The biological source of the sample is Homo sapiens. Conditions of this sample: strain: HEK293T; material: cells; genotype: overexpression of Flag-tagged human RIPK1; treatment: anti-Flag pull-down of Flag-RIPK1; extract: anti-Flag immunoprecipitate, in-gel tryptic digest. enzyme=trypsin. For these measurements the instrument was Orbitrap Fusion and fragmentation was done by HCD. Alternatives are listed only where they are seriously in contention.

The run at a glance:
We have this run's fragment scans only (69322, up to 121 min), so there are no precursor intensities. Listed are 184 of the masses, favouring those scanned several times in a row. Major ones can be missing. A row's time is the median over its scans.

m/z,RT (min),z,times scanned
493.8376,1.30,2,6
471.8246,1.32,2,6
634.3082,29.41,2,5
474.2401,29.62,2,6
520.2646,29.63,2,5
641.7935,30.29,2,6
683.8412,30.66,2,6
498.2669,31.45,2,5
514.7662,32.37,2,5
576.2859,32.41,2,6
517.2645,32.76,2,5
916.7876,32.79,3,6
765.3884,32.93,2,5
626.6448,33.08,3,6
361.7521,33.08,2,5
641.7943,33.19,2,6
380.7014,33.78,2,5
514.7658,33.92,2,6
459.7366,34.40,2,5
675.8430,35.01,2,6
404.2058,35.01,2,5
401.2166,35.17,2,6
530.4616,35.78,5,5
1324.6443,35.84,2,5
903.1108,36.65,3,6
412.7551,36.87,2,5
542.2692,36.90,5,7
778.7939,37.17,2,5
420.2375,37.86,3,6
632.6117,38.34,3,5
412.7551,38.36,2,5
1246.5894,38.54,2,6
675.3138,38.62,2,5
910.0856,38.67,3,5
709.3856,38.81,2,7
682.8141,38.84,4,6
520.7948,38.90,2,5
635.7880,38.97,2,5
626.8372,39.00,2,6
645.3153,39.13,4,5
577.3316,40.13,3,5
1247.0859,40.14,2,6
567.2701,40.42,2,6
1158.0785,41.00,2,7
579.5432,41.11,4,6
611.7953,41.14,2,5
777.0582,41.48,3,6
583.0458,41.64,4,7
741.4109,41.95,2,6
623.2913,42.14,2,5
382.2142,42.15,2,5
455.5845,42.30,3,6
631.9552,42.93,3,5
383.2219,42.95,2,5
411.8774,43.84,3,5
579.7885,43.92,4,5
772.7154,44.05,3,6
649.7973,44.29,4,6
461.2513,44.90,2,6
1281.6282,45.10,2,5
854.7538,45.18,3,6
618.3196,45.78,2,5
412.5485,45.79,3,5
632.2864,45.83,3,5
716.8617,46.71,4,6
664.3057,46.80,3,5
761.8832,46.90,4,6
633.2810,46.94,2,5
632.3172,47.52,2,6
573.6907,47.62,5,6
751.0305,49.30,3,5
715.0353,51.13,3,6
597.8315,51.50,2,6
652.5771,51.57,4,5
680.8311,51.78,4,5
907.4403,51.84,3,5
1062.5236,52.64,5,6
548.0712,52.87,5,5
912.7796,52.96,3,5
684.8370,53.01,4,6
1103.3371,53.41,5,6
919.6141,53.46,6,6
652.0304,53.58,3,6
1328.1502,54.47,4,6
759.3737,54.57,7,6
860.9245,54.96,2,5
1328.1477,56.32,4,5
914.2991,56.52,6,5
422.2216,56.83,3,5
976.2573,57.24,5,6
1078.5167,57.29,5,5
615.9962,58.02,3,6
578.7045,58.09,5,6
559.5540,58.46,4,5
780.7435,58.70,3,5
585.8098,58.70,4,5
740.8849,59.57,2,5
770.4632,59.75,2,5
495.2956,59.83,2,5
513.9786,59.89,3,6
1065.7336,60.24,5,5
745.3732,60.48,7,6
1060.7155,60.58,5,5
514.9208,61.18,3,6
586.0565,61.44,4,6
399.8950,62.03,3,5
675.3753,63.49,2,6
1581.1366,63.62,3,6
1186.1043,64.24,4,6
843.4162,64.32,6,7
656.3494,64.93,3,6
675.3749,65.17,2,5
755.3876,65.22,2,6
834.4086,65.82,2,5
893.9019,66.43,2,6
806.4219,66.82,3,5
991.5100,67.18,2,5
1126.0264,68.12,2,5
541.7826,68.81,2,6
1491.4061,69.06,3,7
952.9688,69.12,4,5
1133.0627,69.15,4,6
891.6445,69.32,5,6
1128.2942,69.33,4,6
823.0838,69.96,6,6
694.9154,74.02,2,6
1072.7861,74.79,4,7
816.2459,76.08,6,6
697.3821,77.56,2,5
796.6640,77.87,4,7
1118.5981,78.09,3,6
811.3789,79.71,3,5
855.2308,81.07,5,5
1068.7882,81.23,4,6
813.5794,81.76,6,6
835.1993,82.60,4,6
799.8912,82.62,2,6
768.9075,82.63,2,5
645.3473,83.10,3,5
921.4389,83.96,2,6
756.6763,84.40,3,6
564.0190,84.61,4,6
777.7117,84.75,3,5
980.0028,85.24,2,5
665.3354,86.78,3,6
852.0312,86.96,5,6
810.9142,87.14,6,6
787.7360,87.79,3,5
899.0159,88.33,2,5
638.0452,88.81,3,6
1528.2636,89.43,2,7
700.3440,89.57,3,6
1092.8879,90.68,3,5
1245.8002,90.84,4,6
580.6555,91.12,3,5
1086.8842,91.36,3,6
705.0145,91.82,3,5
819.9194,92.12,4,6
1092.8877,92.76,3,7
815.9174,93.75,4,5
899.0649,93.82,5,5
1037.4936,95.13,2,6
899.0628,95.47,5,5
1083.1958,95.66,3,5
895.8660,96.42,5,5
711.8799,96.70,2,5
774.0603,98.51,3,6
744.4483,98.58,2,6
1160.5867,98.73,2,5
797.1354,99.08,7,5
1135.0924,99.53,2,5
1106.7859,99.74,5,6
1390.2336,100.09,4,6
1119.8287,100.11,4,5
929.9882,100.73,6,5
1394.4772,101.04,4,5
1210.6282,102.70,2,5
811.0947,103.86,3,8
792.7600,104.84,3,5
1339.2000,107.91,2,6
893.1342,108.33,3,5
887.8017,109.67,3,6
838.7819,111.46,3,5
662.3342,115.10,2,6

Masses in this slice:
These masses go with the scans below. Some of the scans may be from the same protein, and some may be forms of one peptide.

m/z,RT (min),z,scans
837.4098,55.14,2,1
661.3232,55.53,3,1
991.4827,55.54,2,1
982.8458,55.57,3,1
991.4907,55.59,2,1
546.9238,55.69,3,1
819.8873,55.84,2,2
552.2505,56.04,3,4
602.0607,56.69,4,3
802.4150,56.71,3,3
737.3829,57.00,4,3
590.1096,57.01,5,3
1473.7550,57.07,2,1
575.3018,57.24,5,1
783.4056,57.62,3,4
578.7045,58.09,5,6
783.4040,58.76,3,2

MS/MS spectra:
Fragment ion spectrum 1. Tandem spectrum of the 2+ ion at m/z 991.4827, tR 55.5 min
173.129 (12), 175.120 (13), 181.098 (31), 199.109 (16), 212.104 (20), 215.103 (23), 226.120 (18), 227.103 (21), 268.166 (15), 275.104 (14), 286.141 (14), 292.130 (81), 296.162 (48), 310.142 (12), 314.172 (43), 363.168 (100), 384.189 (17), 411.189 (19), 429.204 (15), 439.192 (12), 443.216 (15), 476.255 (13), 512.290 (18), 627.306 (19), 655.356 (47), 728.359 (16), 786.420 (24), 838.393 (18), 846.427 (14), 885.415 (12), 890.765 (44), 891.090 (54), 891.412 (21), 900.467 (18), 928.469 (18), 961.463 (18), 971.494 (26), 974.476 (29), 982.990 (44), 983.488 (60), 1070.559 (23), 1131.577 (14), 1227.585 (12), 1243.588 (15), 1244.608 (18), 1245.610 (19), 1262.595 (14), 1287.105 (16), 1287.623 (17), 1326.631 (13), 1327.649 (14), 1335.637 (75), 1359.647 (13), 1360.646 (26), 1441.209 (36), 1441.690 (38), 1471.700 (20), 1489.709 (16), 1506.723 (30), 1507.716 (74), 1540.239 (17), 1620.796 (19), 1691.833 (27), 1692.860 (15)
Peak annotations: y3 +HLD (384.189) | y4 +K (512.290) | y5 +D (627.306) | y6 +T (728.359) | y8 +SL (928.469) | y11 +NTT (1244.608) | y12 +D (1359.647) | y13 +F (1506.723) | b2 +YQ (292.130) | b3 +A (363.168) | b4 +I (476.255) | y11-NH3 (1227.585) | y13-NH3 (1489.709) | b2-NH3 (275.104) | y11 isotope (1245.610)
First choice: YQAIFDNTTSLTDKHLD - 0.99
Source protein: Receptor-interacting serine/threonine-protein kinase 1 (RIPK1, Q13546)

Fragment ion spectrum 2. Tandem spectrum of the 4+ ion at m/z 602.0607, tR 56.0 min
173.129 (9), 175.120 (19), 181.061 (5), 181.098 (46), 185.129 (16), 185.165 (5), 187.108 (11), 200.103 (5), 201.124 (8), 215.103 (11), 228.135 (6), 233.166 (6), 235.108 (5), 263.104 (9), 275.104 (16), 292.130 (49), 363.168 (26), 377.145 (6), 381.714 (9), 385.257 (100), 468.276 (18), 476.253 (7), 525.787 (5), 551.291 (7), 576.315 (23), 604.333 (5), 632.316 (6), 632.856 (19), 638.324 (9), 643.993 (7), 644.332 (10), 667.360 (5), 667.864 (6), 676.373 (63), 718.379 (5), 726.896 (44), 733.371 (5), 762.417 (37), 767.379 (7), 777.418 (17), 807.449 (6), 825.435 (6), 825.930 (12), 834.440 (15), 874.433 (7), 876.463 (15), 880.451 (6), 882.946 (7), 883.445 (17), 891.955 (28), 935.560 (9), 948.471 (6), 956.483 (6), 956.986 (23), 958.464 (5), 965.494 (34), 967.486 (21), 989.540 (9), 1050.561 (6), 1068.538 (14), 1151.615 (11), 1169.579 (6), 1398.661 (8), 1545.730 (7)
Relative to scan 1, this peptide measures about 423.26 Da heavier. Shared peaks include scan 1's b2, b3 and b4. Moved by the same mass: that scan's y3 to 807.449 (y6 here), y5 to 1050.561 (y8 here), y6 to 1151.615 (y9 here).
Peak annotations: y1 +R (175.120) | y3 +PI (385.257) | y6 +H(cam)LD (807.449) | y7++ +K (468.276) | y8 +D (1050.561) | y8++ (525.787) | y9 +T (1151.615) | y9++ (576.315) | y10++ +L (632.856) | y11++ +S (676.373) | y12++ +T (726.896) | y13++ +T (777.418) | y14++ +N (834.440) | y15++ +D (891.955) | y16++ +F (965.494) | y16+++ (643.993) | b2 +YQ (292.130) | b3 +A (363.168) | b4 +I (476.253) | y11-H2O++ (667.360) | y11-NH3++ (667.864) | y12-NH3++ (718.379) | y14-H2O++ (825.435) | y14-NH3++ (825.930) | y15-H2O++ (882.946) | y15-NH3++ (883.445) | y16-H2O++ (956.483) | y16-NH3++ (956.986) | b2-NH3 (275.104) | SL-CO internal (173.129) | AI internal (185.129) | QA internal (200.103) | SL internal (201.124) | FD-CO internal (235.108) | FD internal (263.104) | FDN internal (377.145) | DKH(cam)L internal (551.291) | y16+++ isotope (644.332)
First choice: YQAIFDNTTSLTDKH(cam)LDPIR - 0.65; alternatively YQAIFDNTTSLTDKHLD(cam)PIR - 0.05
Source protein: Receptor-interacting serine/threonine-protein kinase 1 (RIPK1, Q13546), if the peptide is right

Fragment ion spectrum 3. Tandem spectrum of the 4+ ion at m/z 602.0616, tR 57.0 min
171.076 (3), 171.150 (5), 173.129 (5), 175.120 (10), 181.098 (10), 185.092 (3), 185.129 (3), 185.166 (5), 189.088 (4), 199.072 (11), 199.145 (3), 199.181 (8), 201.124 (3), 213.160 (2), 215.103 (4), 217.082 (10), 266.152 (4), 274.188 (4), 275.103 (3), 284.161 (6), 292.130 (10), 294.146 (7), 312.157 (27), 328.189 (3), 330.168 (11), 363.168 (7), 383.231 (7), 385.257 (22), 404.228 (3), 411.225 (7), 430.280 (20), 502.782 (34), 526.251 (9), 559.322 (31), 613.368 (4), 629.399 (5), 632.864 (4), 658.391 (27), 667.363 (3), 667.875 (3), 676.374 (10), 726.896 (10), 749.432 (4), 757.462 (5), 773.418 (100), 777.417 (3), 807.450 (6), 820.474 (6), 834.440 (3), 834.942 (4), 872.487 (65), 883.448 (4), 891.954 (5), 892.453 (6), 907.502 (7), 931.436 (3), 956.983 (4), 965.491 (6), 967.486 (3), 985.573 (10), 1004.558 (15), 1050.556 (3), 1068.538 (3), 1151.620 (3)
Compared with scan 1, this peptide measures about 423.27 Da heavier. Shared peaks include that scan's b2 and b3. Shifted by that mass: that scan's y3 to 807.450 (y6 here), y6 to 1151.620 (y9 here).
Peak annotations: y1 +R (175.120) | y3 +PI (385.257) | y5 +LD (613.368) | y6 +H(cam) (807.450) | y6++ (404.228) | y9 +TDK (1151.620) | y11++ +SL (676.374) | y12++ +T (726.896) | y13++ +T (777.417) | y14++ +N (834.440) | y15++ +D (891.954) | y16++ +F (965.491) | b2 +YQ (292.130) | b3 +A (363.168) | y11-H2O++ (667.363) | y15-NH3++ (883.448) | y16-NH3++ (956.983) | b2-NH3 (275.103) | y14++ isotope (834.942) | y15++ isotope (892.453)
First choice: YQAIFDNTTSLTDKH(cam)LDPIR - 0.90
Source protein: Receptor-interacting serine/threonine-protein kinase 1 (RIPK1, Q13546)

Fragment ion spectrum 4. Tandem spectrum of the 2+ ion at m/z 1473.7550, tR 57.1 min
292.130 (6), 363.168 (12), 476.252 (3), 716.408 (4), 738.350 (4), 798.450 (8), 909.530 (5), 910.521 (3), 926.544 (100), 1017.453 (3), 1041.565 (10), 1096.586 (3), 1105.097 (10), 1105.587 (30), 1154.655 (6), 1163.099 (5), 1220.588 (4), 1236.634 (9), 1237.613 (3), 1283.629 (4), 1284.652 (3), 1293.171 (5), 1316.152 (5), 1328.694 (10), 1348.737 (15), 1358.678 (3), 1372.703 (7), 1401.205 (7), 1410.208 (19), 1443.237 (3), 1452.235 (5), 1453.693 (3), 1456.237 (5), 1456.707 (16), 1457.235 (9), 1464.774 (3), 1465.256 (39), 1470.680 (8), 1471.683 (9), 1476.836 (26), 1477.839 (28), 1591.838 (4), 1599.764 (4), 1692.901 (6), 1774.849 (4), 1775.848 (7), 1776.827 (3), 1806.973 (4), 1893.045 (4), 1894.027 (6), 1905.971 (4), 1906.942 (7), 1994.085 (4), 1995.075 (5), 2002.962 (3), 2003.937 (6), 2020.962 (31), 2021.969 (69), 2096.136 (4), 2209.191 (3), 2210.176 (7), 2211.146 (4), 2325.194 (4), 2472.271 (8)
Compared with scan 3, this peptide measures about 541.28 Da heavier. Recurring here: scan 3's b2 and b3. Moved by the same mass: that scan's y1 to 716.408 (y6 here), y3 to 926.544 (y8 here), y5 to 1154.655 (y10 here), y6 to 1348.737 (y11 here), y9 to 1692.901 (y14 here).
Peak annotations: y6 (716.408) | y8 +PI (926.544) | y9 +D (1041.565) | y10 +L (1154.655) | y11 +H(cam) (1348.737) | y12 +K (1476.836) | y13 +D (1591.838) | y14 +T (1692.901) | y16 +SL (1893.045) | y17 +T (1994.085) | y19 +NT (2209.191) | y19++ (1105.097) | b2 +YQ (292.130) | b3 +A (363.168) | b4 +I (476.252) | b6 +FD (738.350) | b13 (1470.680) | b17 (2020.962) | y8-NH3 (909.530) | y19-NH3++ (1096.586) | b15-H2O (1774.849) | b15-NH3 (1775.848) | b17-H2O (2002.962) | b17-NH3 (2003.937) | prec-H2O++ (1464.774) | prec-NH3++ (1465.256) | b13 isotope (1471.683) | y12 isotope (1477.839) | y17 isotope (1995.075) | b17 isotope (2021.969)
First choice: YQAIFDNTTSLTDKH(cam)LDPIRENLGK - 0.90
Source protein: Receptor-interacting serine/threonine-protein kinase 1 (RIPK1, Q13546)

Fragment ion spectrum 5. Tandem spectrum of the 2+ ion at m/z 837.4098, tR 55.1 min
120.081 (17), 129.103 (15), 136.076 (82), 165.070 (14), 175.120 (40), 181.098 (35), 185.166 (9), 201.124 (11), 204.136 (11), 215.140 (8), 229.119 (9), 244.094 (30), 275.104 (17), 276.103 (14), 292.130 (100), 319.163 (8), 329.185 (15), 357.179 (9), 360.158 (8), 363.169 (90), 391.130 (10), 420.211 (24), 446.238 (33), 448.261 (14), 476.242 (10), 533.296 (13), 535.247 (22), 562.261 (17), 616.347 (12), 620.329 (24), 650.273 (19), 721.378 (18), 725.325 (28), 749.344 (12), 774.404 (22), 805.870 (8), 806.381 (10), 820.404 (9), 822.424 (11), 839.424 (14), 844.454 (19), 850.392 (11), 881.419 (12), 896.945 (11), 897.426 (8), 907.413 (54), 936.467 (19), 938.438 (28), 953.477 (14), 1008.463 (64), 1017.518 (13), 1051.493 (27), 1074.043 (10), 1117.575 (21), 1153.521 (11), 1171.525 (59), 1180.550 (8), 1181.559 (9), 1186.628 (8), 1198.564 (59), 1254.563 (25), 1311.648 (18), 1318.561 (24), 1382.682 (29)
Peak annotations: y1 +K(cam) (204.136) | y2 +D (319.163) | y3 +T (420.211) | y4 +L (533.296) | y5 +S (620.329) | y6 +T (721.378) | y7 +T (822.424) | y8 +N (936.467) | y9 +D (1051.493) | y10 +F (1198.564) | y11 +I (1311.648) | y12 +A (1382.682) | b2 +YQ (292.130) | b3 +A (363.169) | y10-H2O (1180.550) | b2-NH3 (275.104) | SL internal (201.124) | LT internal (215.140) | immonium F (120.081) | immonium Y (136.076) | y10-H2O isotope (1181.559)
First choice: YQAIFDNTTSLTDK(cam) - 0.45; alternatively YQAIFDNTTSLTD(cam)K - 0.25
Source protein: Receptor-interacting serine/threonine-protein kinase 1 (RIPK1, Q13546), if the peptide is right

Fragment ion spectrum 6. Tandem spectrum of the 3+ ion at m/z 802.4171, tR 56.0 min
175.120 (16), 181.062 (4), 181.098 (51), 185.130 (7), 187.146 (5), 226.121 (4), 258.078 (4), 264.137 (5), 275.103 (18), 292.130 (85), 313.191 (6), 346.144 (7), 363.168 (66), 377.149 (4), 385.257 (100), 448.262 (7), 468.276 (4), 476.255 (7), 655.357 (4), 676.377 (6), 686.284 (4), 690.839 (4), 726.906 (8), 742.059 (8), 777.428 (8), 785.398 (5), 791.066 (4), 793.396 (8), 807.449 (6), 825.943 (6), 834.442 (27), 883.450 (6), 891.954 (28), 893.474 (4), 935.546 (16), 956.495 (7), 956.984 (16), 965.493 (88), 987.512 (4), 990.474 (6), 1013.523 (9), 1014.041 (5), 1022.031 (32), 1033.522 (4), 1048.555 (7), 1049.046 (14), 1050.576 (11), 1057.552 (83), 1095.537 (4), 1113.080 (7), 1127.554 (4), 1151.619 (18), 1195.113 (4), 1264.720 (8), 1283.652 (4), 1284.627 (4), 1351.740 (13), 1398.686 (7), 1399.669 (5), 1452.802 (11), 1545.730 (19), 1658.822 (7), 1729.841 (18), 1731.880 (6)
Same neutral mass as scan 3, at another charge. Recurring here: that scan's y6, y9, y11++, y12++, y13++, y14++, y15++ and y16++.
Peak annotations: y1 +R (175.120) | y3 +PI (385.257) | y6 +H(cam)LD (807.449) | y7 +K (935.546) | y7++ (468.276) | y8 +D (1050.576) | y9 +T (1151.619) | y10 +L (1264.720) | y11 +S (1351.740) | y11++ (676.377) | y12 +T (1452.802) | y12++ (726.906) | y13++ +T (777.428) | y14++ +N (834.442) | y15++ +D (891.954) | y16++ +F (965.493) | y17++ +I (1022.031) | y18++ +A (1057.552) | b2 +YQ (292.130) | b3 +A (363.168) | b4 +I (476.255) | y15-NH3++ (883.450) | y16-H2O++ (956.495) | y16-NH3++ (956.984) | y17-NH3++ (1013.523) | y18-H2O++ (1048.555) | y18-NH3++ (1049.046) | y19-NH3++ (1113.080) | b2-NH3 (275.103) | b3-NH3 (346.144) | a2 (264.137) | AI internal (185.130) | QAI internal (313.191) | FDN internal (377.149)
First choice: YQAIFDNTTSLTDKH(cam)LDPIR - 0.65; alternatively YQAIFDNTTSLTDKHLD(cam)PIR - 0.05
Source protein: Receptor-interacting serine/threonine-protein kinase 1 (RIPK1, Q13546), if the peptide is right

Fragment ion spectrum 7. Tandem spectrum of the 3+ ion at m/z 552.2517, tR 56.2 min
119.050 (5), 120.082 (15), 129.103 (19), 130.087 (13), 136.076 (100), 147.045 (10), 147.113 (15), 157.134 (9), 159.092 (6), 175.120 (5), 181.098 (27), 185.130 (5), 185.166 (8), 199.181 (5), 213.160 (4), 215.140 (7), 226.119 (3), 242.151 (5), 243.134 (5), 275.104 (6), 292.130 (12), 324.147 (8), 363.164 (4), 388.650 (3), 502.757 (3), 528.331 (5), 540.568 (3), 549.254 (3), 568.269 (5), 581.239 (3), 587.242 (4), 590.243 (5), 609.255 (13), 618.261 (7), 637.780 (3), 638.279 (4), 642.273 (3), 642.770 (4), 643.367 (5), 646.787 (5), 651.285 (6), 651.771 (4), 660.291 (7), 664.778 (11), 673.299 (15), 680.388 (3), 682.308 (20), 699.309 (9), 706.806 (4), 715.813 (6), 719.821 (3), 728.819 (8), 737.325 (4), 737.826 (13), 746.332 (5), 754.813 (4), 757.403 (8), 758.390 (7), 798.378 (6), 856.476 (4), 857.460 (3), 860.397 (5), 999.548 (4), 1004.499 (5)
Peak annotations: y1 +K (147.113) | y10++ (590.243) | y11++ +I (646.787) | y12++ +A (682.308) | y13++ +Q (746.332) | b2 +YQ (292.130) | b3 +A (363.164) | y1-H2O (129.103) | y1-NH3 (130.087) | y10-H2O++ (581.239) | y11-H2O++ (637.780) | y11-NH3++ (638.279) | y12-H2O++ (673.299) | y13-H2O++ (737.325) | y13-NH3++ (737.826) | b2-NH3 (275.104) | AI-CO internal (157.134) | AI internal (185.130) | LT internal (215.140) | immonium F (120.082) | immonium Y (136.076)
First choice: YQAIFDNTTSLTDK, carrying a calcium ion in place of two protons (+37.947 Da) at an undetermined site - 0.40
Source protein: Receptor-interacting serine/threonine-protein kinase 1 (RIPK1, Q13546), if the peptide is right

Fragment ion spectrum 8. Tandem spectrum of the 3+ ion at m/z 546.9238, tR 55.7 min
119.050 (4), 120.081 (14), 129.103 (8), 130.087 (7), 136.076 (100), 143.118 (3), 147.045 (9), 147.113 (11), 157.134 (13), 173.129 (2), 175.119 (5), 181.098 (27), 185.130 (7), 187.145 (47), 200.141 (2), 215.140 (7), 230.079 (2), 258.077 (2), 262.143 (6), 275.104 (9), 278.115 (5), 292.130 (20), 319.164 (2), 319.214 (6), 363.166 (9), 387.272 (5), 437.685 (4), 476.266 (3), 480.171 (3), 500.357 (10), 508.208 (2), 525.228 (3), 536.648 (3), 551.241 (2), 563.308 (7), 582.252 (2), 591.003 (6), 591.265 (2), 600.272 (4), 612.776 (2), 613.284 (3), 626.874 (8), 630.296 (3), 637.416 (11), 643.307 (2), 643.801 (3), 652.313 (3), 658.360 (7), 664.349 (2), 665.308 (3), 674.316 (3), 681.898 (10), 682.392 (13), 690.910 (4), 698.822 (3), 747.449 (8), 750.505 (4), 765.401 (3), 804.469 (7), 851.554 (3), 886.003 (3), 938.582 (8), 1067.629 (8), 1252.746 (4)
Against scan 3, the neutral mass is about 766.47 Da lighter. Shared peaks include that scan's b2 and b3. Moved by the same mass, divided by the ion's charge: that scan's y16++ to 582.252 (y10++ here).
Peak annotations: y1 +K (147.113) | y2 +D (262.143) | y4 +LT (476.266) | y5 +S (563.308) | y6 +T (664.349) | y7 +T (765.401) | y10++ +FD(na)N (582.252) | y12++ +AI (674.316) | b2 +YQ (292.130) | b3 +A (363.166) | y1-H2O (129.103) | y1-NH3 (130.087) | y11-NH3++ (630.296) | y12-H2O++ (665.308) | b2-NH3 (275.104) | immonium F (120.081) | immonium Y (136.076)
First choice: YQAIFDNTTSLTDK and a sodium ion in place of a proton (+21.982 Da), position not fixed by the fragments - 0.90
Source protein: Receptor-interacting serine/threonine-protein kinase 1 (RIPK1, Q13546)

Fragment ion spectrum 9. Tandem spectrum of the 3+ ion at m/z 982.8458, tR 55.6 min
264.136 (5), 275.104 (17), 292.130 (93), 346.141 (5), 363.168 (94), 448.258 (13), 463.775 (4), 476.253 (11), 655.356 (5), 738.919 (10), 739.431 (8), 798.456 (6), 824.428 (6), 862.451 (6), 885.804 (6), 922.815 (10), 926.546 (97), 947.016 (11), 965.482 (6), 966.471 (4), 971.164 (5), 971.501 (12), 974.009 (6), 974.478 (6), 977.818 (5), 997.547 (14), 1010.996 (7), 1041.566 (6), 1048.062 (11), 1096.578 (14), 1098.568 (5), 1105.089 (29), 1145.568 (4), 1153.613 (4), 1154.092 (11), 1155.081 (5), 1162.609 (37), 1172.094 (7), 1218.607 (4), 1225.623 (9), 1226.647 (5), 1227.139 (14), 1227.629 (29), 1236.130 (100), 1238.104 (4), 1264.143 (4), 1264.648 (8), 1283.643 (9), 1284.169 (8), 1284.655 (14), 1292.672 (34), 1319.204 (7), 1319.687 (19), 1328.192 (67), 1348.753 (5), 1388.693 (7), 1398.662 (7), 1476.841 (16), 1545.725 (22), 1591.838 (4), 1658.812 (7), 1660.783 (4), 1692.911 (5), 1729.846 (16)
Same neutral mass as scan 4, in a different charge state, but 2 min earlier. Shared peaks include scan 4's b4, y8, y9, y11, y12, y13, y14 and y19++.
Peak annotations: y8 (926.546) | y8++ (463.775) | y9 +D (1041.566) | y11 +H(cam)L (1348.753) | y12 +K (1476.841) | y12++ (738.919) | y13 +D (1591.838) | y14 +T (1692.911) | y16++ +SL (947.016) | y17++ +T (997.547) | y18++ +T (1048.062) | y19++ +N (1105.089) | y20++ +D (1162.609) | y21++ +F (1236.130) | y22++ +I (1292.672) | y23++ +A (1328.192) | y23+++ (885.804) | b2 +YQ (292.130) | b3 +A (363.168) | b4 +I (476.253) | b17++ (1010.996) | y19-NH3++ (1096.578) | y20-H2O++ (1153.613) | y20-NH3++ (1154.092) | y21-H2O++ (1227.139) | y21-NH3++ (1227.629) | y22-NH3++ (1284.169) | y23-H2O++ (1319.204) | y23-NH3++ (1319.687) | b2-NH3 (275.104) | b3-NH3 (346.141) | a2 (264.136) | a4 (448.258)
First choice: YQAIFDNTTSLTDKH(cam)LDPIRENLGK - 0.65; alternatively YQAIFDNTTSLTDK(cam)HLDPIRENLGK - 0.10
Source protein: Receptor-interacting serine/threonine-protein kinase 1 (RIPK1, Q13546), if the peptide is right

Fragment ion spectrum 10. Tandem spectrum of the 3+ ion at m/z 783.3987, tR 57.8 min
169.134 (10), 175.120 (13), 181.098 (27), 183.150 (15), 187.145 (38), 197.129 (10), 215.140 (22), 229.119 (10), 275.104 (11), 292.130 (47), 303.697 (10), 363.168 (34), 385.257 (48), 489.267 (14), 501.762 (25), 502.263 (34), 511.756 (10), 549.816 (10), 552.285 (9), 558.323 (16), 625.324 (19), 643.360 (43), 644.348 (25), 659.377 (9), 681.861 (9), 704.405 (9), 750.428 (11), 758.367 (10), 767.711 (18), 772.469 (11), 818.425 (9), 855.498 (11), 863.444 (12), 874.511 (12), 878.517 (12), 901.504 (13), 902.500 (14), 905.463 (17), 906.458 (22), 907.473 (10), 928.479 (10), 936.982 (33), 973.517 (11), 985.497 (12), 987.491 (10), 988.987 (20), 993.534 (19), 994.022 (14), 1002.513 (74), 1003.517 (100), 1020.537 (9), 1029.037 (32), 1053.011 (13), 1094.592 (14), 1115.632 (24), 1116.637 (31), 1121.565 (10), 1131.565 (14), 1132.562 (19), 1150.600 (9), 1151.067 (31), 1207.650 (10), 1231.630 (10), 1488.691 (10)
Compared with scan 3, the neutral mass is about 57.04 Da lighter. The peaks in common include that scan's b2, b3, y1 and y3. Moved by the same mass, divided by the ion's charge: scan 3's y9 to 1094.592, y15++ to 863.444, y16++ to 936.982.
Peak annotations: y1 +R (175.120) | y3 +PI (385.257) | y6 +HLD (750.428) | y7 +K (878.517) | y9 +TD (1094.592) | y15++ (863.444) | y16++ +F (936.982) | y18++ +AI (1029.037) | b2 +YQ (292.130) | b3 +A (363.168) | b2-NH3 (275.104)
First choice: YQAIFDNTTSLTDKHLDPIR - 0.90
Source protein: Receptor-interacting serine/threonine-protein kinase 1 (RIPK1, Q13546)

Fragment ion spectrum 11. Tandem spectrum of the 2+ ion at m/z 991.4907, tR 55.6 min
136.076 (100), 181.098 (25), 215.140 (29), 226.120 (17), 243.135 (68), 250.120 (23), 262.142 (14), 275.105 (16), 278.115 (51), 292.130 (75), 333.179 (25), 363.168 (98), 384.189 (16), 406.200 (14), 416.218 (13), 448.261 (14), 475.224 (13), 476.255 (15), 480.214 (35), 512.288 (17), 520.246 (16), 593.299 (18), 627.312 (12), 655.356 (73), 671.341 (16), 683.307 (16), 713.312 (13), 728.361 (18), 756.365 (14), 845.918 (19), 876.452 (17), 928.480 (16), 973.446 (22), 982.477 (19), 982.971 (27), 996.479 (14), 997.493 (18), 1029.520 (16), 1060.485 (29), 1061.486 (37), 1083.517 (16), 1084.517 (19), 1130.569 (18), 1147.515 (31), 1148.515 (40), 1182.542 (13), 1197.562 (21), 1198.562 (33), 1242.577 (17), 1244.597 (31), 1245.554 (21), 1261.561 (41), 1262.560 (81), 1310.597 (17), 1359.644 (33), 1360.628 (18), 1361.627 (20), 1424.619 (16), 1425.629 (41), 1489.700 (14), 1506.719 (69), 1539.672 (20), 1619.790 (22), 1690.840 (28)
Same precursor as scan 1 and at about the same time. Recurring here: that scan's y3, y4, y5, y6, y8, y11, y12 and y13.
Peak annotations: y3 +HLD (384.189) | y4 +K (512.288) | y5 +D (627.312) | y6 +T (728.361) | y8 +SL (928.480) | y9 +T (1029.520) | y10 +T (1130.569) | y11 +N (1244.597) | y12 +D (1359.644) | y13 +F (1506.719) | y14 +I (1619.790) | y15 +A (1690.840) | y15++ (845.918) | b2 +YQ (292.130) | b3 +A (363.168) | b4 +I (476.255) | y13-NH3 (1489.700) | b2-NH3 (275.105) | a4 (448.261) | prec-H2O++ (982.477) | prec-NH3++ (982.971) | immonium Y (136.076)
First choice: YQAIFDNTTSLTDKHLD - 0.99
Source protein: Receptor-interacting serine/threonine-protein kinase 1 (RIPK1, Q13546)

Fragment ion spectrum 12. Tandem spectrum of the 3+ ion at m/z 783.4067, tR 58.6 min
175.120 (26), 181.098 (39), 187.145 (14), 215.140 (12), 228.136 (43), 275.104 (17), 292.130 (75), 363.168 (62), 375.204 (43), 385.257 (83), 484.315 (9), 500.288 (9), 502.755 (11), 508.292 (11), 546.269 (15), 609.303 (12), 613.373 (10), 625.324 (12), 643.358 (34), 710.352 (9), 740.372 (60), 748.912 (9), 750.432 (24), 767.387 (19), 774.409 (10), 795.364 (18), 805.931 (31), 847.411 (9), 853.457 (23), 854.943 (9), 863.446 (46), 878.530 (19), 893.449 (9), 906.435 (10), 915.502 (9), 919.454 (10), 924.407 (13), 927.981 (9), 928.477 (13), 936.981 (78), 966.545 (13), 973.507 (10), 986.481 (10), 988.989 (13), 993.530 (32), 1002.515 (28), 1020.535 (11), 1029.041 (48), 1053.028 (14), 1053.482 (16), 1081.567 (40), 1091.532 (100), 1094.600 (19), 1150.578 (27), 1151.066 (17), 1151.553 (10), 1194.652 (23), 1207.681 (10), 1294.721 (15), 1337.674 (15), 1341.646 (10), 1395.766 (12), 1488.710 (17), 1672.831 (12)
Same precursor as scan 10. Recurring here: that scan's y1, y3, y6, y7, y9, y15++, y16++ and y18++.
Peak annotations: y1 +R (175.120) | y3 +PI (385.257) | y4 +D (500.288) | y5 +L (613.373) | y6 +H (750.432) | y7 +K (878.530) | y9 +TD (1094.600) | y10 +L (1207.681) | y11 +S (1294.721) | y12 +T (1395.766) | y13++ +T (748.912) | y14++ +N (805.931) | y15++ +D (863.446) | y16++ +F (936.981) | y17++ +I (993.530) | y18++ +A (1029.041) | b2 +YQ (292.130) | b3 +A (363.168) | y16-H2O++ (927.981) | y16-NH3++ (928.477) | y18-NH3++ (1020.535) | b2-NH3 (275.104) | LT-CO internal (187.145) | LT internal (215.140)
First choice: YQAIFDNTTSLTDKHLDPIR - 0.99
Source protein: Receptor-interacting serine/threonine-protein kinase 1 (RIPK1, Q13546)
Probable second peptide in the scan: ELKIDIIPNPQER [z=2] - b4 (484.315) | y6 (740.372) | y7 (853.457) | y8 (966.545) | y9 (1081.567) | y10 (1194.652)

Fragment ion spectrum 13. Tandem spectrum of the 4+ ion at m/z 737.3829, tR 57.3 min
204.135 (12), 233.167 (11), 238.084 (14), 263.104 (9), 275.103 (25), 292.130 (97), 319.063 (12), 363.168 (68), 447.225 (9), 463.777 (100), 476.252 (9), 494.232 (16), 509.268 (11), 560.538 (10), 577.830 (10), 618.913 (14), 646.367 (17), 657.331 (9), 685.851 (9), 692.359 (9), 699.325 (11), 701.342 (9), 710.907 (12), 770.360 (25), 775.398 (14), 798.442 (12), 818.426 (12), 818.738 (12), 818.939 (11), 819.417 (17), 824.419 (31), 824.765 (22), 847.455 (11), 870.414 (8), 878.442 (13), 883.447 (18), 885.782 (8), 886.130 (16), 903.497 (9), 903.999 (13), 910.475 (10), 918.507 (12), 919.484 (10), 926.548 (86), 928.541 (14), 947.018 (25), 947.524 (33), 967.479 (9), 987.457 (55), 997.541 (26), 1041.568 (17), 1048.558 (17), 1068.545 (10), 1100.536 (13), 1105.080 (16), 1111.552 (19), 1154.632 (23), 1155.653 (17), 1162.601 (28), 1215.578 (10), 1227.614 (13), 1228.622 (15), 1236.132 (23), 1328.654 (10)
Same neutral mass as scan 4, at another charge and at about the same time. A modification may sit on another residue here, which would move the fragments between the two sites. The peaks in common include that scan's b2, b3, b4, y8, y9 and y19++.
Peak annotations: y2 +GK (204.135) | y8 (926.548) | y8++ (463.777) | y9 +D (1041.568) | y10++ +L (577.830) | y11++ +H (646.367) | y15++ (903.497) | y16++ +S (947.018) | y17++ +T (997.541) | y19++ +NT (1105.080) | y20++ +D (1162.601) | y20+++ (775.398) | y21++ +F (1236.132) | y21+++ (824.419) | b2 +YQ (292.130) | b3 +A (363.168) | b4 +I (476.252) | y21-NH3++ (1227.614) | b2-NH3 (275.103) | FD internal (263.104) | AIFD internal (447.225) | y15++ isotope (903.999) | y16++ isotope (947.524)
First choice: YQAIFDNTTSLTDK(cam)HLDPIRENLGK - 0.60; alternatively YQAIFDNTTSLTDKH(cam)LDPIRENLGK - 0.05; alternatively YQAIFDNTTSLTD(cam)KHLDPIRENLGK - 0.05
Source protein: Receptor-interacting serine/threonine-protein kinase 1 (RIPK1, Q13546), if the peptide is right

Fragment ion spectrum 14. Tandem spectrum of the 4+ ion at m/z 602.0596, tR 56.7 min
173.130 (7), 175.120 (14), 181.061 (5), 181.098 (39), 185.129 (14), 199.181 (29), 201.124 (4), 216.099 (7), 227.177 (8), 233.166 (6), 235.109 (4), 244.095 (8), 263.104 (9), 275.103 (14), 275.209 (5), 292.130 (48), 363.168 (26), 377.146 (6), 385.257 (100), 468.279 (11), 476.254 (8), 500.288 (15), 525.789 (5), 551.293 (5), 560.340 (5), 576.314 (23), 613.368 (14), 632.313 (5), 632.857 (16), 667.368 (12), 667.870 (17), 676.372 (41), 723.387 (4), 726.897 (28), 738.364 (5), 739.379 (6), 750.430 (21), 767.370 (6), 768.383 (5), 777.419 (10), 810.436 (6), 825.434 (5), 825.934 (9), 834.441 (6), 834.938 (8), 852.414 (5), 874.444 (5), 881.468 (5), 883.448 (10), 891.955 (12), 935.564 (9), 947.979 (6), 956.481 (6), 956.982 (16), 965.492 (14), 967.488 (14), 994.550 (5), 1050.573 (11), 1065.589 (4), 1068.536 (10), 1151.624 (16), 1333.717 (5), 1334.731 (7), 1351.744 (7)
Same precursor as scan 3 and at about the same time. A modification may sit on another residue here, which would move the fragments between the two sites. Shared peaks include that scan's y5, y9, y11++, y12++, y13++, y14++, y15++ and y16++.
Peak annotations: y1 +R (175.120) | y3 +PI (385.257) | y4 +D (500.288) | y5 +L (613.368) | y6 +H (750.430) | y7++ +K(cam) (468.279) | y8 +D (1050.573) | y8++ (525.789) | y9 +T (1151.624) | y9++ (576.314) | y10++ +L (632.857) | y11 +S (1351.744) | y11++ (676.372) | y12++ +T (726.897) | y13++ +T (777.419) | y14++ +N (834.441) | y15++ +D (891.955) | y16++ +F (965.492) | b2 +YQ (292.130) | b3 +A (363.168) | b4 +I (476.254) | y11-H2O (1333.717) | y11-H2O++ (667.368) | y14-H2O++ (825.434) | y14-NH3++ (825.934) | y15-NH3++ (883.448) | y16-H2O++ (956.481) | y16-NH3++ (956.982) | b2-NH3 (275.103) | SL-CO internal (173.130) | AI internal (185.129) | SL internal (201.124) | NT internal (216.099) | FD-CO internal (235.109) | FD internal (263.104) | FDN internal (377.146) | DK(cam)HL internal (551.293) | y11-H2O++ isotope (667.870) | y14++ isotope (834.938) | y11-H2O isotope (1334.731)
First choice: YQAIFDNTTSLTDK(cam)HLDPIR - 0.85
Source protein: Receptor-interacting serine/threonine-protein kinase 1 (RIPK1, Q13546)

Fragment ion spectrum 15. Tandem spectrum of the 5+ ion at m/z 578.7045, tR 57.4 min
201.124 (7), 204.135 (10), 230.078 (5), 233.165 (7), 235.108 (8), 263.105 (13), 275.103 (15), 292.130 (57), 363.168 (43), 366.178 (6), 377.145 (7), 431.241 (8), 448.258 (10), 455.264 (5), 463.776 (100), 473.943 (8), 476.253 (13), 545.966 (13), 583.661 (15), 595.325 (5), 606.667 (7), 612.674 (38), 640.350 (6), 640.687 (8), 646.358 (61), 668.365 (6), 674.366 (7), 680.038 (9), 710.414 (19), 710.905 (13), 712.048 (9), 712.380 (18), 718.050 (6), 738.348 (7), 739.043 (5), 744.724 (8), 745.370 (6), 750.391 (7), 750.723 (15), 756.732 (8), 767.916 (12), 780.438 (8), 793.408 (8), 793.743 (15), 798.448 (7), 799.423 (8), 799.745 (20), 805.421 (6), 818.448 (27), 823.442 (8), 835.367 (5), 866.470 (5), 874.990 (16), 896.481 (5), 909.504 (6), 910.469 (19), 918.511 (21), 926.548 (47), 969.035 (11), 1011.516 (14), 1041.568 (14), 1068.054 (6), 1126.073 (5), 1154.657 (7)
Against scan 4, this peptide measures about 57.01 Da lighter. Recurring here: that scan's b2, b3, b4, b6, y8, y9 and y10.
Peak annotations: y2 +GK (204.135) | y8 (926.548) | y8++ (463.776) | y9 +D (1041.568) | y10 +L (1154.657) | y11++ +H (646.358) | y11+++ (431.241) | y12++ +K (710.414) | y12+++ (473.943) | y13++ +D (767.916) | y14++ +T (818.448) | y14+++ (545.966) | y15++ +L (874.990) | y15+++ (583.661) | y16++ +S (918.511) | y16+++ (612.674) | y17++ +T (969.035) | y18+++ +T (680.038) | y19+++ +N (718.050) | y21+++ +FD (805.421) | b2 +YQ (292.130) | b3 +A (363.168) | b4 +I (476.253) | b6 +FD (738.348) | y8-NH3++ (455.264) | y15-NH3++ (866.470) | y19-NH3++ (1068.054) | b2-NH3 (275.103) | b7-NH3 (835.367) | a4 (448.258) | SL internal (201.124) | DN internal (230.078) | FD-CO internal (235.108) | FD internal (263.105) | HLD internal (366.178) | FDN internal (377.145)
First choice: YQAIFDNTTSLTDKHLDPIRENLGK - 0.99
Source protein: Receptor-interacting serine/threonine-protein kinase 1 (RIPK1, Q13546)

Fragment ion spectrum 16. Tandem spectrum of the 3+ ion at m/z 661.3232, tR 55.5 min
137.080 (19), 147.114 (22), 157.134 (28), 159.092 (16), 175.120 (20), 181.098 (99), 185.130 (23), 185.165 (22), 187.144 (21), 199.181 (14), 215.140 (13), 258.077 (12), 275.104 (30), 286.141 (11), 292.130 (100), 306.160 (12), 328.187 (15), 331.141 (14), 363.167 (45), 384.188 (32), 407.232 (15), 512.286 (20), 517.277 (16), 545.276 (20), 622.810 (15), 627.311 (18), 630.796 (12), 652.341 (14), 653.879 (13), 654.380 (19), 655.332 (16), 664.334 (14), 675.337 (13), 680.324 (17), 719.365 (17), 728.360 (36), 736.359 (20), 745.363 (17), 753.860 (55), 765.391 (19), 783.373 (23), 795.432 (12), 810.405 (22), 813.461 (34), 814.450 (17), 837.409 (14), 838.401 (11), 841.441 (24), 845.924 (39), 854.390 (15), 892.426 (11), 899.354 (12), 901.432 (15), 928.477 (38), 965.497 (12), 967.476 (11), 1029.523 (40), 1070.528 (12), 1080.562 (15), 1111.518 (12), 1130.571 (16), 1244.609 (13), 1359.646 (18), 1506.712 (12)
Same neutral mass as scan 1, in a different charge state and at about the same time. The peaks in common include scan 1's y3, y4, y5, y6, y8, y11, y12 and y13.
Peak annotations: y3 +HLD (384.188) | y4 +K (512.286) | y5 +D (627.311) | y6 +T (728.360) | y7 +L (841.441) | y8 +S (928.477) | y9 +T (1029.523) | y10 +T (1130.571) | y11 +N (1244.609) | y11++ (622.810) | y12 +D (1359.646) | y12++ (680.324) | y13 +F (1506.712) | y13++ (753.860) | y14++ +I (810.405) | y15++ +A (845.924) | b2 +YQ (292.130) | b3 +A (363.167) | y15-NH3++ (837.409) | y16-NH3++ (901.432) | b2-NH3 (275.104) | AI-CO internal (157.134) | AI internal (185.130) | LT-CO internal (187.144) | LT internal (215.140)
First choice: YQAIFDNTTSLTDKHLD - 0.99
Source protein: Receptor-interacting serine/threonine-protein kinase 1 (RIPK1, Q13546)

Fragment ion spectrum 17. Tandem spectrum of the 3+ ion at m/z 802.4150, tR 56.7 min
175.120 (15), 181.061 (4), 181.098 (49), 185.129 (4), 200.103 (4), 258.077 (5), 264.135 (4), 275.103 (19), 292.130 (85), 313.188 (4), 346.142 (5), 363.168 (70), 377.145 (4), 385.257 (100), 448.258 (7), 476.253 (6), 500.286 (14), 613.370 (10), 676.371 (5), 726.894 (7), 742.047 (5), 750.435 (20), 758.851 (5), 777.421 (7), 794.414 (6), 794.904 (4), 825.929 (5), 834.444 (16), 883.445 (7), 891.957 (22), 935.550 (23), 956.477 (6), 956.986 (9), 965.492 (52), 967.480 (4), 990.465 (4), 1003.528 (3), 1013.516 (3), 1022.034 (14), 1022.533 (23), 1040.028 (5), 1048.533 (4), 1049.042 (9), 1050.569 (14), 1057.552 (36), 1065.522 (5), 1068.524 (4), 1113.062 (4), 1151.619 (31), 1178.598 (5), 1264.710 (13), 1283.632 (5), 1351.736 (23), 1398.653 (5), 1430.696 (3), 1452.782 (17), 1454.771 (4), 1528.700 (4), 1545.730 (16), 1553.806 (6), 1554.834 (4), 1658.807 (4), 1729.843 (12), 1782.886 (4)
The same neutral mass as scan 3, in a different charge state and at about the same time. A modification may sit on another residue here, which would move the fragments between the two sites. The peaks in common include that scan's y5, y9, y11++, y12++, y13++, y14++, y15++ and y16++.
Peak annotations: y1 +R (175.120) | y3 +PI (385.257) | y4 +D (500.286) | y5 +L (613.370) | y6 +H (750.435) | y7 +K(cam) (935.550) | y8 +D (1050.569) | y9 +T (1151.619) | y10 +L (1264.710) | y11 +S (1351.736) | y11++ (676.371) | y12 +T (1452.782) | y12++ (726.894) | y13++ +T (777.421) | y14++ +N (834.444) | y15 +D (1782.886) | y15++ (891.957) | y16++ +F (965.492) | y17++ +I (1022.034) | y18++ +A (1057.552) | b2 +YQ (292.130) | b3 +A (363.168) | b4 +I (476.253) | y14-NH3++ (825.929) | y15-NH3++ (883.445) | y16-H2O++ (956.477) | y16-NH3++ (956.986) | y17-NH3++ (1013.516) | y18-NH3++ (1049.042) | y19-NH3++ (1113.062) | b2-NH3 (275.103) | b3-NH3 (346.142) | a2 (264.135) | a4 (448.258) | AI internal (185.129) | QA internal (200.103) | QAI internal (313.188) | FDN internal (377.145) | y17++ isotope (1022.533)
First choice: YQAIFDNTTSLTDK(cam)HLDPIR - 0.85
Source protein: Receptor-interacting serine/threonine-protein kinase 1 (RIPK1, Q13546)

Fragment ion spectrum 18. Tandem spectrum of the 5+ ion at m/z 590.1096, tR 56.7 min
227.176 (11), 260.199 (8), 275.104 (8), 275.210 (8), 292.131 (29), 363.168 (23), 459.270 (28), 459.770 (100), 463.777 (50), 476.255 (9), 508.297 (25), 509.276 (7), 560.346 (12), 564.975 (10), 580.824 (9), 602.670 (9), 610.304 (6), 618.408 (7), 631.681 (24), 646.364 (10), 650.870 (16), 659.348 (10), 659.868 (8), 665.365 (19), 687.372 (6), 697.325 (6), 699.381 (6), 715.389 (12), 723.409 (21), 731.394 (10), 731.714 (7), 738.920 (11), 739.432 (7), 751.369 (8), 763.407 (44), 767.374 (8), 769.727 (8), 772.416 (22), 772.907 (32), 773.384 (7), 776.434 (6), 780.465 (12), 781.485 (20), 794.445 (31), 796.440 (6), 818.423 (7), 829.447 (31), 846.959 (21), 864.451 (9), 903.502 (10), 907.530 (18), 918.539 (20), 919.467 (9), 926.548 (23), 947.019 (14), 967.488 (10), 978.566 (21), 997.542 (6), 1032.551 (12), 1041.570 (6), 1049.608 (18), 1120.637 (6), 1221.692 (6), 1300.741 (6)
Same neutral mass as scan 4, at another charge and at about the same time. A modification may sit on another residue here, which would move the fragments between the two sites. Shared peaks include scan 4's b2, b3, b4, y8 and y9.
Peak annotations: y8 (926.548) | y8++ (463.777) | y9 +D (1041.570) | y11++ +HL (646.364) | y12++ +K(cam) (738.920) | y13++ +D (796.440) | y14++ +T (846.959) | y14+++ (564.975) | y15++ +L (903.502) | y15+++ (602.670) | y16++ +S (947.019) | y16+++ (631.681) | y17++ +T (997.542) | y17+++ (665.365) | b2 +YQ (292.131) | b3 +A (363.168) | b4 +I (476.255) | y6-NH3 (699.381) | b2-NH3 (275.104)
First choice: YQAIFDNTTSLTDK(cam)HLDPIRENLGK - 0.85
Source protein: Receptor-interacting serine/threonine-protein kinase 1 (RIPK1, Q13546)

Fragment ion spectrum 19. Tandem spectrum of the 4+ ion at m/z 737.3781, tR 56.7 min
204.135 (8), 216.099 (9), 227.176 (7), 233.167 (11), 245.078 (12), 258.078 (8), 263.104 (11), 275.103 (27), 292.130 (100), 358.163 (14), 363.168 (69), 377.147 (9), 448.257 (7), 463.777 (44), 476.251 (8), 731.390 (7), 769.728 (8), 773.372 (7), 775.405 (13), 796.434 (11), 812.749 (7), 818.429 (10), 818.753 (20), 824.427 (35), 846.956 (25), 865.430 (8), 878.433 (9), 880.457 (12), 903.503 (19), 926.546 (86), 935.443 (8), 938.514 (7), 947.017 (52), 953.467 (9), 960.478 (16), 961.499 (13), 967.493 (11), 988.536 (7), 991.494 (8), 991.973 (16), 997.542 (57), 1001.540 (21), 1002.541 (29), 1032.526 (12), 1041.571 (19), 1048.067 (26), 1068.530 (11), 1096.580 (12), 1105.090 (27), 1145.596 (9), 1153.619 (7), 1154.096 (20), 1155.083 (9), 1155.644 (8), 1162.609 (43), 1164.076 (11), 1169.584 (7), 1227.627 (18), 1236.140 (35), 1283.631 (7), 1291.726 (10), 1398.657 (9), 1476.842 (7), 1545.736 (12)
The same neutral mass as scan 4, in a different charge state and at about the same time. A modification may sit on another residue here, which would move the fragments between the two sites. The peaks in common include scan 4's b2, b3, b4, y8, y9, y12 and y19++.
Peak annotations: y2 +GK (204.135) | y8 (926.546) | y8++ (463.777) | y9 +D (1041.571) | y11 +HL (1291.726) | y12 +K(cam) (1476.842) | y13++ +D (796.434) | y14++ +T (846.956) | y15++ +L (903.503) | y16++ +S (947.017) | y17++ +T (997.542) | y18++ +T (1048.067) | y19++ +N (1105.090) | y20++ +D (1162.609) | y20+++ (775.405) | y21++ +F (1236.140) | y21+++ (824.427) | b2 +YQ (292.130) | b3 +A (363.168) | b4 +I (476.251) | b16++ (953.467) | y16-NH3++ (938.514) | y17-H2O++ (988.536) | y19-NH3++ (1096.580) | y20-NH3++ (1154.096) | y21-NH3++ (1227.627) | b2-NH3 (275.103) | b8-H2O (935.443) | a4 (448.257) | NT internal (216.099) | FD internal (263.104) | FDN internal (377.147)
First choice: YQAIFDNTTSLTDK(cam)HLDPIRENLGK - 0.75; alternatively YQAIFDNTTSLTDKH(cam)LDPIRENLGK - 0.10
Source protein: Receptor-interacting serine/threonine-protein kinase 1 (RIPK1, Q13546)

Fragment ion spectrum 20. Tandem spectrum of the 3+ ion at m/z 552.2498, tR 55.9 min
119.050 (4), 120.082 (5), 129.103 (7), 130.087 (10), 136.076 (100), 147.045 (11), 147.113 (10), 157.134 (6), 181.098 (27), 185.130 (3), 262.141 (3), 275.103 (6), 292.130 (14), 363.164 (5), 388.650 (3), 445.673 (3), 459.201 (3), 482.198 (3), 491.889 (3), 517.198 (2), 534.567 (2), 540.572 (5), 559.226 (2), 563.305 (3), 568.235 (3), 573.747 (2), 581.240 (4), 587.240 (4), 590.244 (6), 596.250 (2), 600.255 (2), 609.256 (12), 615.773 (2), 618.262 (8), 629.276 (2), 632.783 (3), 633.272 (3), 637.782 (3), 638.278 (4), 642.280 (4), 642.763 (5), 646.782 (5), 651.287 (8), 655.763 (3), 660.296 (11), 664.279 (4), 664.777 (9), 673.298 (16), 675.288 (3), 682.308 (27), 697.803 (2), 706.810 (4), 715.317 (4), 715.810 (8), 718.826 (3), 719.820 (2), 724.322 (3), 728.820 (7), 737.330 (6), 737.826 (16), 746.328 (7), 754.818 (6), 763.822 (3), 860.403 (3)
Compared with scan 8, this peptide measures about 15.98 Da heavier. Recurring here: scan 8's b2, b3, y1, y2 and y5. Shifted by that mass, divided by the ion's charge: that scan's y10++ to 590.244, y12++ to 682.308.
Peak annotations: y1 +K (147.113) | y2 +D (262.141) | y5 +SLT (563.305) | y10++ (590.244) | y11++ +I (646.782) | y12++ +A (682.308) | y13++ +Q (746.328) | b2 +YQ (292.130) | b3 +A (363.164) | y1-H2O (129.103) | y1-NH3 (130.087) | y10-H2O++ (581.240) | y11-H2O++ (637.782) | y11-NH3++ (638.278) | y12-H2O++ (673.298) | y13-H2O++ (737.330) | y13-NH3++ (737.826) | b2-NH3 (275.103) | AI-CO internal (157.134) | AI internal (185.130) | immonium F (120.082) | immonium Y (136.076)
First choice: YQAIFDNTTSLTDK with a calcium ion in place of two protons (+37.947 Da); the site is not settled - 0.90
Source protein: Receptor-interacting serine/threonine-protein kinase 1 (RIPK1, Q13546)

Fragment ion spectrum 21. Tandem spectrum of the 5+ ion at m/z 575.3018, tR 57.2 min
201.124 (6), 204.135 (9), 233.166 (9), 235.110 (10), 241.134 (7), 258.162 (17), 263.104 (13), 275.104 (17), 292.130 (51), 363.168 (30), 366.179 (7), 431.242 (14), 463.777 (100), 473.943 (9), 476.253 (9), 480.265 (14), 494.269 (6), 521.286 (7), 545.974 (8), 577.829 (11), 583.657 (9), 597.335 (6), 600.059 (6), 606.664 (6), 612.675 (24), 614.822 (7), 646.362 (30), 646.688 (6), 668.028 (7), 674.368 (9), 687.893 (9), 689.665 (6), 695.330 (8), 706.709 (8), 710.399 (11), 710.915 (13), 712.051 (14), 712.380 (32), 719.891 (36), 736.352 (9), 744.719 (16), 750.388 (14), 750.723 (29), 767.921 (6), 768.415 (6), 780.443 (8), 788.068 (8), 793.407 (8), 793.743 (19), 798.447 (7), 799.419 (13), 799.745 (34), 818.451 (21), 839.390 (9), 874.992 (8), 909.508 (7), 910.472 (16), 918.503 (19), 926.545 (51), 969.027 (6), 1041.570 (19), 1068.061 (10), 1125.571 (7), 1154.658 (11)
Against scan 15, this peptide measures about 17.01 Da lighter. Shared peaks include that scan's y13++, y14++, y14+++, y15++, y15+++, y16++, y16+++ and y17++. Shifted by that mass, divided by the ion's charge: scan 15's y19+++ to 712.380, y21+++ to 799.745.
Peak annotations: y2 +GK (204.135) | y8 (926.545) | y8++ (463.777) | y9 +D (1041.570) | y9++ (521.286) | y10 +L (1154.658) | y10++ (577.829) | y11++ +H (646.362) | y11+++ (431.242) | y12++ +K (710.399) | y12+++ (473.943) | y13++ +D (767.921) | y14++ +T (818.451) | y14+++ (545.974) | y15++ +L (874.992) | y15+++ (583.657) | y16++ +S (918.503) | y16+++ (612.675) | y17++ +T (969.027) | y19++ +N(-nh3)T (1068.061) | y19+++ (712.380) | y20++ +D (1125.571) | y20+++ (750.723) | y21+++ +F (799.745) | b2 +YQ (292.130) | b3 +A (363.168) | b4 +I (476.253) | y8-NH3 (909.508) | b2-NH3 (275.104) | SL internal (201.124) | FD-CO internal (235.110) | FD internal (263.104) | HLD internal (366.179)
First choice: YQAIFDN(-nh3)TTSLTDKHLDPIRENLGK - 0.70
Source protein: Receptor-interacting serine/threonine-protein kinase 1 (RIPK1, Q13546), if the peptide is right

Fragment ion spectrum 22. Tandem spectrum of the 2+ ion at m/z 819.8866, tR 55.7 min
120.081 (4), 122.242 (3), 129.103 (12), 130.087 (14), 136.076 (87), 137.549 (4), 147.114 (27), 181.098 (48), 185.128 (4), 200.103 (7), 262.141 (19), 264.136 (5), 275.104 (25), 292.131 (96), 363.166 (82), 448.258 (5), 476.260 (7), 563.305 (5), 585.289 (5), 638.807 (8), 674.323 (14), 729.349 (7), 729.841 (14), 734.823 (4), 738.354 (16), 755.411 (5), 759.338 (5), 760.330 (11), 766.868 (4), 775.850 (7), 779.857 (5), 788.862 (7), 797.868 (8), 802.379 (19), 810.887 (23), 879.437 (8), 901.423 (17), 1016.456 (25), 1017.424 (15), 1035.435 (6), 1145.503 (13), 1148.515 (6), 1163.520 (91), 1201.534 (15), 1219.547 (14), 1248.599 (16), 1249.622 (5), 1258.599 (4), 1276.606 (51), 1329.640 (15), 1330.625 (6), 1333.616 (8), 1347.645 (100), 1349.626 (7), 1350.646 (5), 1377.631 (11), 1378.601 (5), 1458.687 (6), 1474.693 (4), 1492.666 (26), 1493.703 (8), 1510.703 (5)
Same neutral mass as scan 8, in a different charge state and at about the same time. Shared peaks include that scan's b2, b3, y1, y2, y5 and y12++.
Peak annotations: y1 +K (147.114) | y2 +D (262.141) | y5 +SLT (563.305) | y8 +NTT (879.437) | y9 +D(na) (1016.456) | y11++ +IF (638.807) | y12 +A (1347.645) | y12++ (674.323) | y13++ +Q (738.354) | b2 +YQ (292.131) | b3 +A (363.166) | b4 +I (476.260) | b6 +FD(na) (760.330) | b10 (1163.520) | b11 +L (1276.606) | b12 +T (1377.631) | b13 +D (1492.666) | y1-H2O (129.103) | y1-NH3 (130.087) | y11-H2O (1258.599) | y12-H2O (1329.640) | y12-NH3 (1330.625) | y13-NH3 (1458.687) | y13-H2O++ (729.349) | y13-NH3++ (729.841) | b2-NH3 (275.104) | b10-H2O (1145.503) | a2 (264.136) | a4 (448.258) | a11 (1248.599) | prec-H2O++ (810.887) | AI internal (185.128) | QA internal (200.103) | immonium F (120.081) | immonium Y (136.076)
First choice: YQAIFDNTTSLTDK and a sodium ion in place of a proton (+21.982 Da), position not fixed by the fragments - 0.90
Source protein: Receptor-interacting serine/threonine-protein kinase 1 (RIPK1, Q13546)

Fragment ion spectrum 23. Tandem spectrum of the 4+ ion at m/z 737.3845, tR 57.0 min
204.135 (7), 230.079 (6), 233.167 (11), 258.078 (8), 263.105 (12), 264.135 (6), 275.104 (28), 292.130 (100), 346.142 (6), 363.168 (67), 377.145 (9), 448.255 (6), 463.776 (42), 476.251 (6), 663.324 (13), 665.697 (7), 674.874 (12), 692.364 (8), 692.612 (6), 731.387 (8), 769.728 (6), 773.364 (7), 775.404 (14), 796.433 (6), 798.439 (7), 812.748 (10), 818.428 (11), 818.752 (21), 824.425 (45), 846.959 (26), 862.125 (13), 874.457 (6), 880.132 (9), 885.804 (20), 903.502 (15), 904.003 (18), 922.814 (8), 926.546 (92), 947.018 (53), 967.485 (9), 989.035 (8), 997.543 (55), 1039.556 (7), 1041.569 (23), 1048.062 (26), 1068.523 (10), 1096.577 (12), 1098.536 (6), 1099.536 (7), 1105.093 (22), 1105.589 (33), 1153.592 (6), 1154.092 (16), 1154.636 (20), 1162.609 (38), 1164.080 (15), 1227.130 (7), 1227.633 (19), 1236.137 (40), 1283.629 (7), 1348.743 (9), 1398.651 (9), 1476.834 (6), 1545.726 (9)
Same neutral mass as scan 18, in a different charge state and at about the same time. A modification may sit on another residue here, which would move the fragments between the two sites. The peaks in common include that scan's y8, y8++, y9, y13++, y14++, y15++, y16++ and y17++.
Peak annotations: y2 +GK (204.135) | y8 (926.546) | y8++ (463.776) | y9 +D (1041.569) | y11 +H(cam)L (1348.743) | y11++ (674.874) | y12 +K (1476.834) | y13++ +D (796.433) | y14++ +T (846.959) | y15++ +L (903.502) | y16++ +S (947.018) | y17++ +T (997.543) | y18++ +T (1048.062) | y19++ +N (1105.093) | y20++ +D (1162.609) | y20+++ (775.404) | y21++ +F (1236.137) | y21+++ (824.425) | y22+++ +I (862.125) | y23+++ +A (885.804) | b2 +YQ (292.130) | b3 +A (363.168) | b4 +I (476.251) | y17-NH3++ (989.035) | y18-NH3++ (1039.556) | y19-NH3++ (1096.577) | y20-H2O++ (1153.592) | y20-NH3++ (1154.092) | y21-H2O++ (1227.130) | y21-NH3++ (1227.633) | b2-NH3 (275.104) | b3-NH3 (346.142) | a2 (264.135) | a4 (448.255) | DN internal (230.079) | FD internal (263.105) | FDN internal (377.145) | y15++ isotope (904.003) | y19++ isotope (1105.589)
First choice: YQAIFDNTTSLTDKH(cam)LDPIRENLGK - 0.70
Source protein: Receptor-interacting serine/threonine-protein kinase 1 (RIPK1, Q13546), if the peptide is right

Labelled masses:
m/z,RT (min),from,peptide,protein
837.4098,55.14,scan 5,YQAIFDNTTSLTDK(cam) (only a guess),"RIPK1, if the peptide is right"
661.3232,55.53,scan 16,YQAIFDNTTSLTDKHLD,RIPK1
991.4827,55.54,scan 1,YQAIFDNTTSLTDKHLD,RIPK1
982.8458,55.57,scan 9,YQAIFDNTTSLTDKH(cam)LDPIRENLGK (uncertain),"RIPK1, if the peptide is right"
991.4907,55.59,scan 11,YQAIFDNTTSLTDKHLD,RIPK1
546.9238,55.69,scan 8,"YQAIFDNTTSLTDK, carrying a sodium ion in place of a proton (+21.982 Da) at an undetermined site",RIPK1
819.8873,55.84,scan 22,"YQAIFDNTTSLTDK and a sodium ion in place of a proton (+21.982 Da), position not fixed by the fragments",RIPK1
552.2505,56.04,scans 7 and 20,YQAIFDNTTSLTDK with a calcium ion in place of two protons (+37.947 Da); the site is not settled,RIPK1
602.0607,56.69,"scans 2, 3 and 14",YQAIFDNTTSLTDKH(cam)LDPIR,RIPK1
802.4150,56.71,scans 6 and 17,YQAIFDNTTSLTDK(cam)HLDPIR,RIPK1
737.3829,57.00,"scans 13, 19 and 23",YQAIFDNTTSLTDK(cam)HLDPIRENLGK (site uncertain),RIPK1
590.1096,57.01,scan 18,YQAIFDNTTSLTDK(cam)HLDPIRENLGK,RIPK1
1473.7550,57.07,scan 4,YQAIFDNTTSLTDKH(cam)LDPIRENLGK,RIPK1
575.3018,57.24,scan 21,YQAIFDN(-nh3)TTSLTDKHLDPIRENLGK (uncertain),"RIPK1, if the peptide is right"
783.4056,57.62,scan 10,YQAIFDNTTSLTDKHLDPIR,RIPK1
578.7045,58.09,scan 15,YQAIFDNTTSLTDKHLDPIRENLGK,RIPK1
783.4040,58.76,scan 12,YQAIFDNTTSLTDKHLDPIR,RIPK1

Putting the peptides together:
- Scans 1, 3, 4, 8, 10, 11, 12, 14, 15, 16, 17, 18, 19, 20 and 22: 4 peptides of Receptor-interacting serine/threonine-protein kinase 1 (RIPK1, Q13546). These scans cover residues 572-596 of its 671 residues. Scans 2, 5, 6, 7, 9, 13, 21 and 23 may belong here too.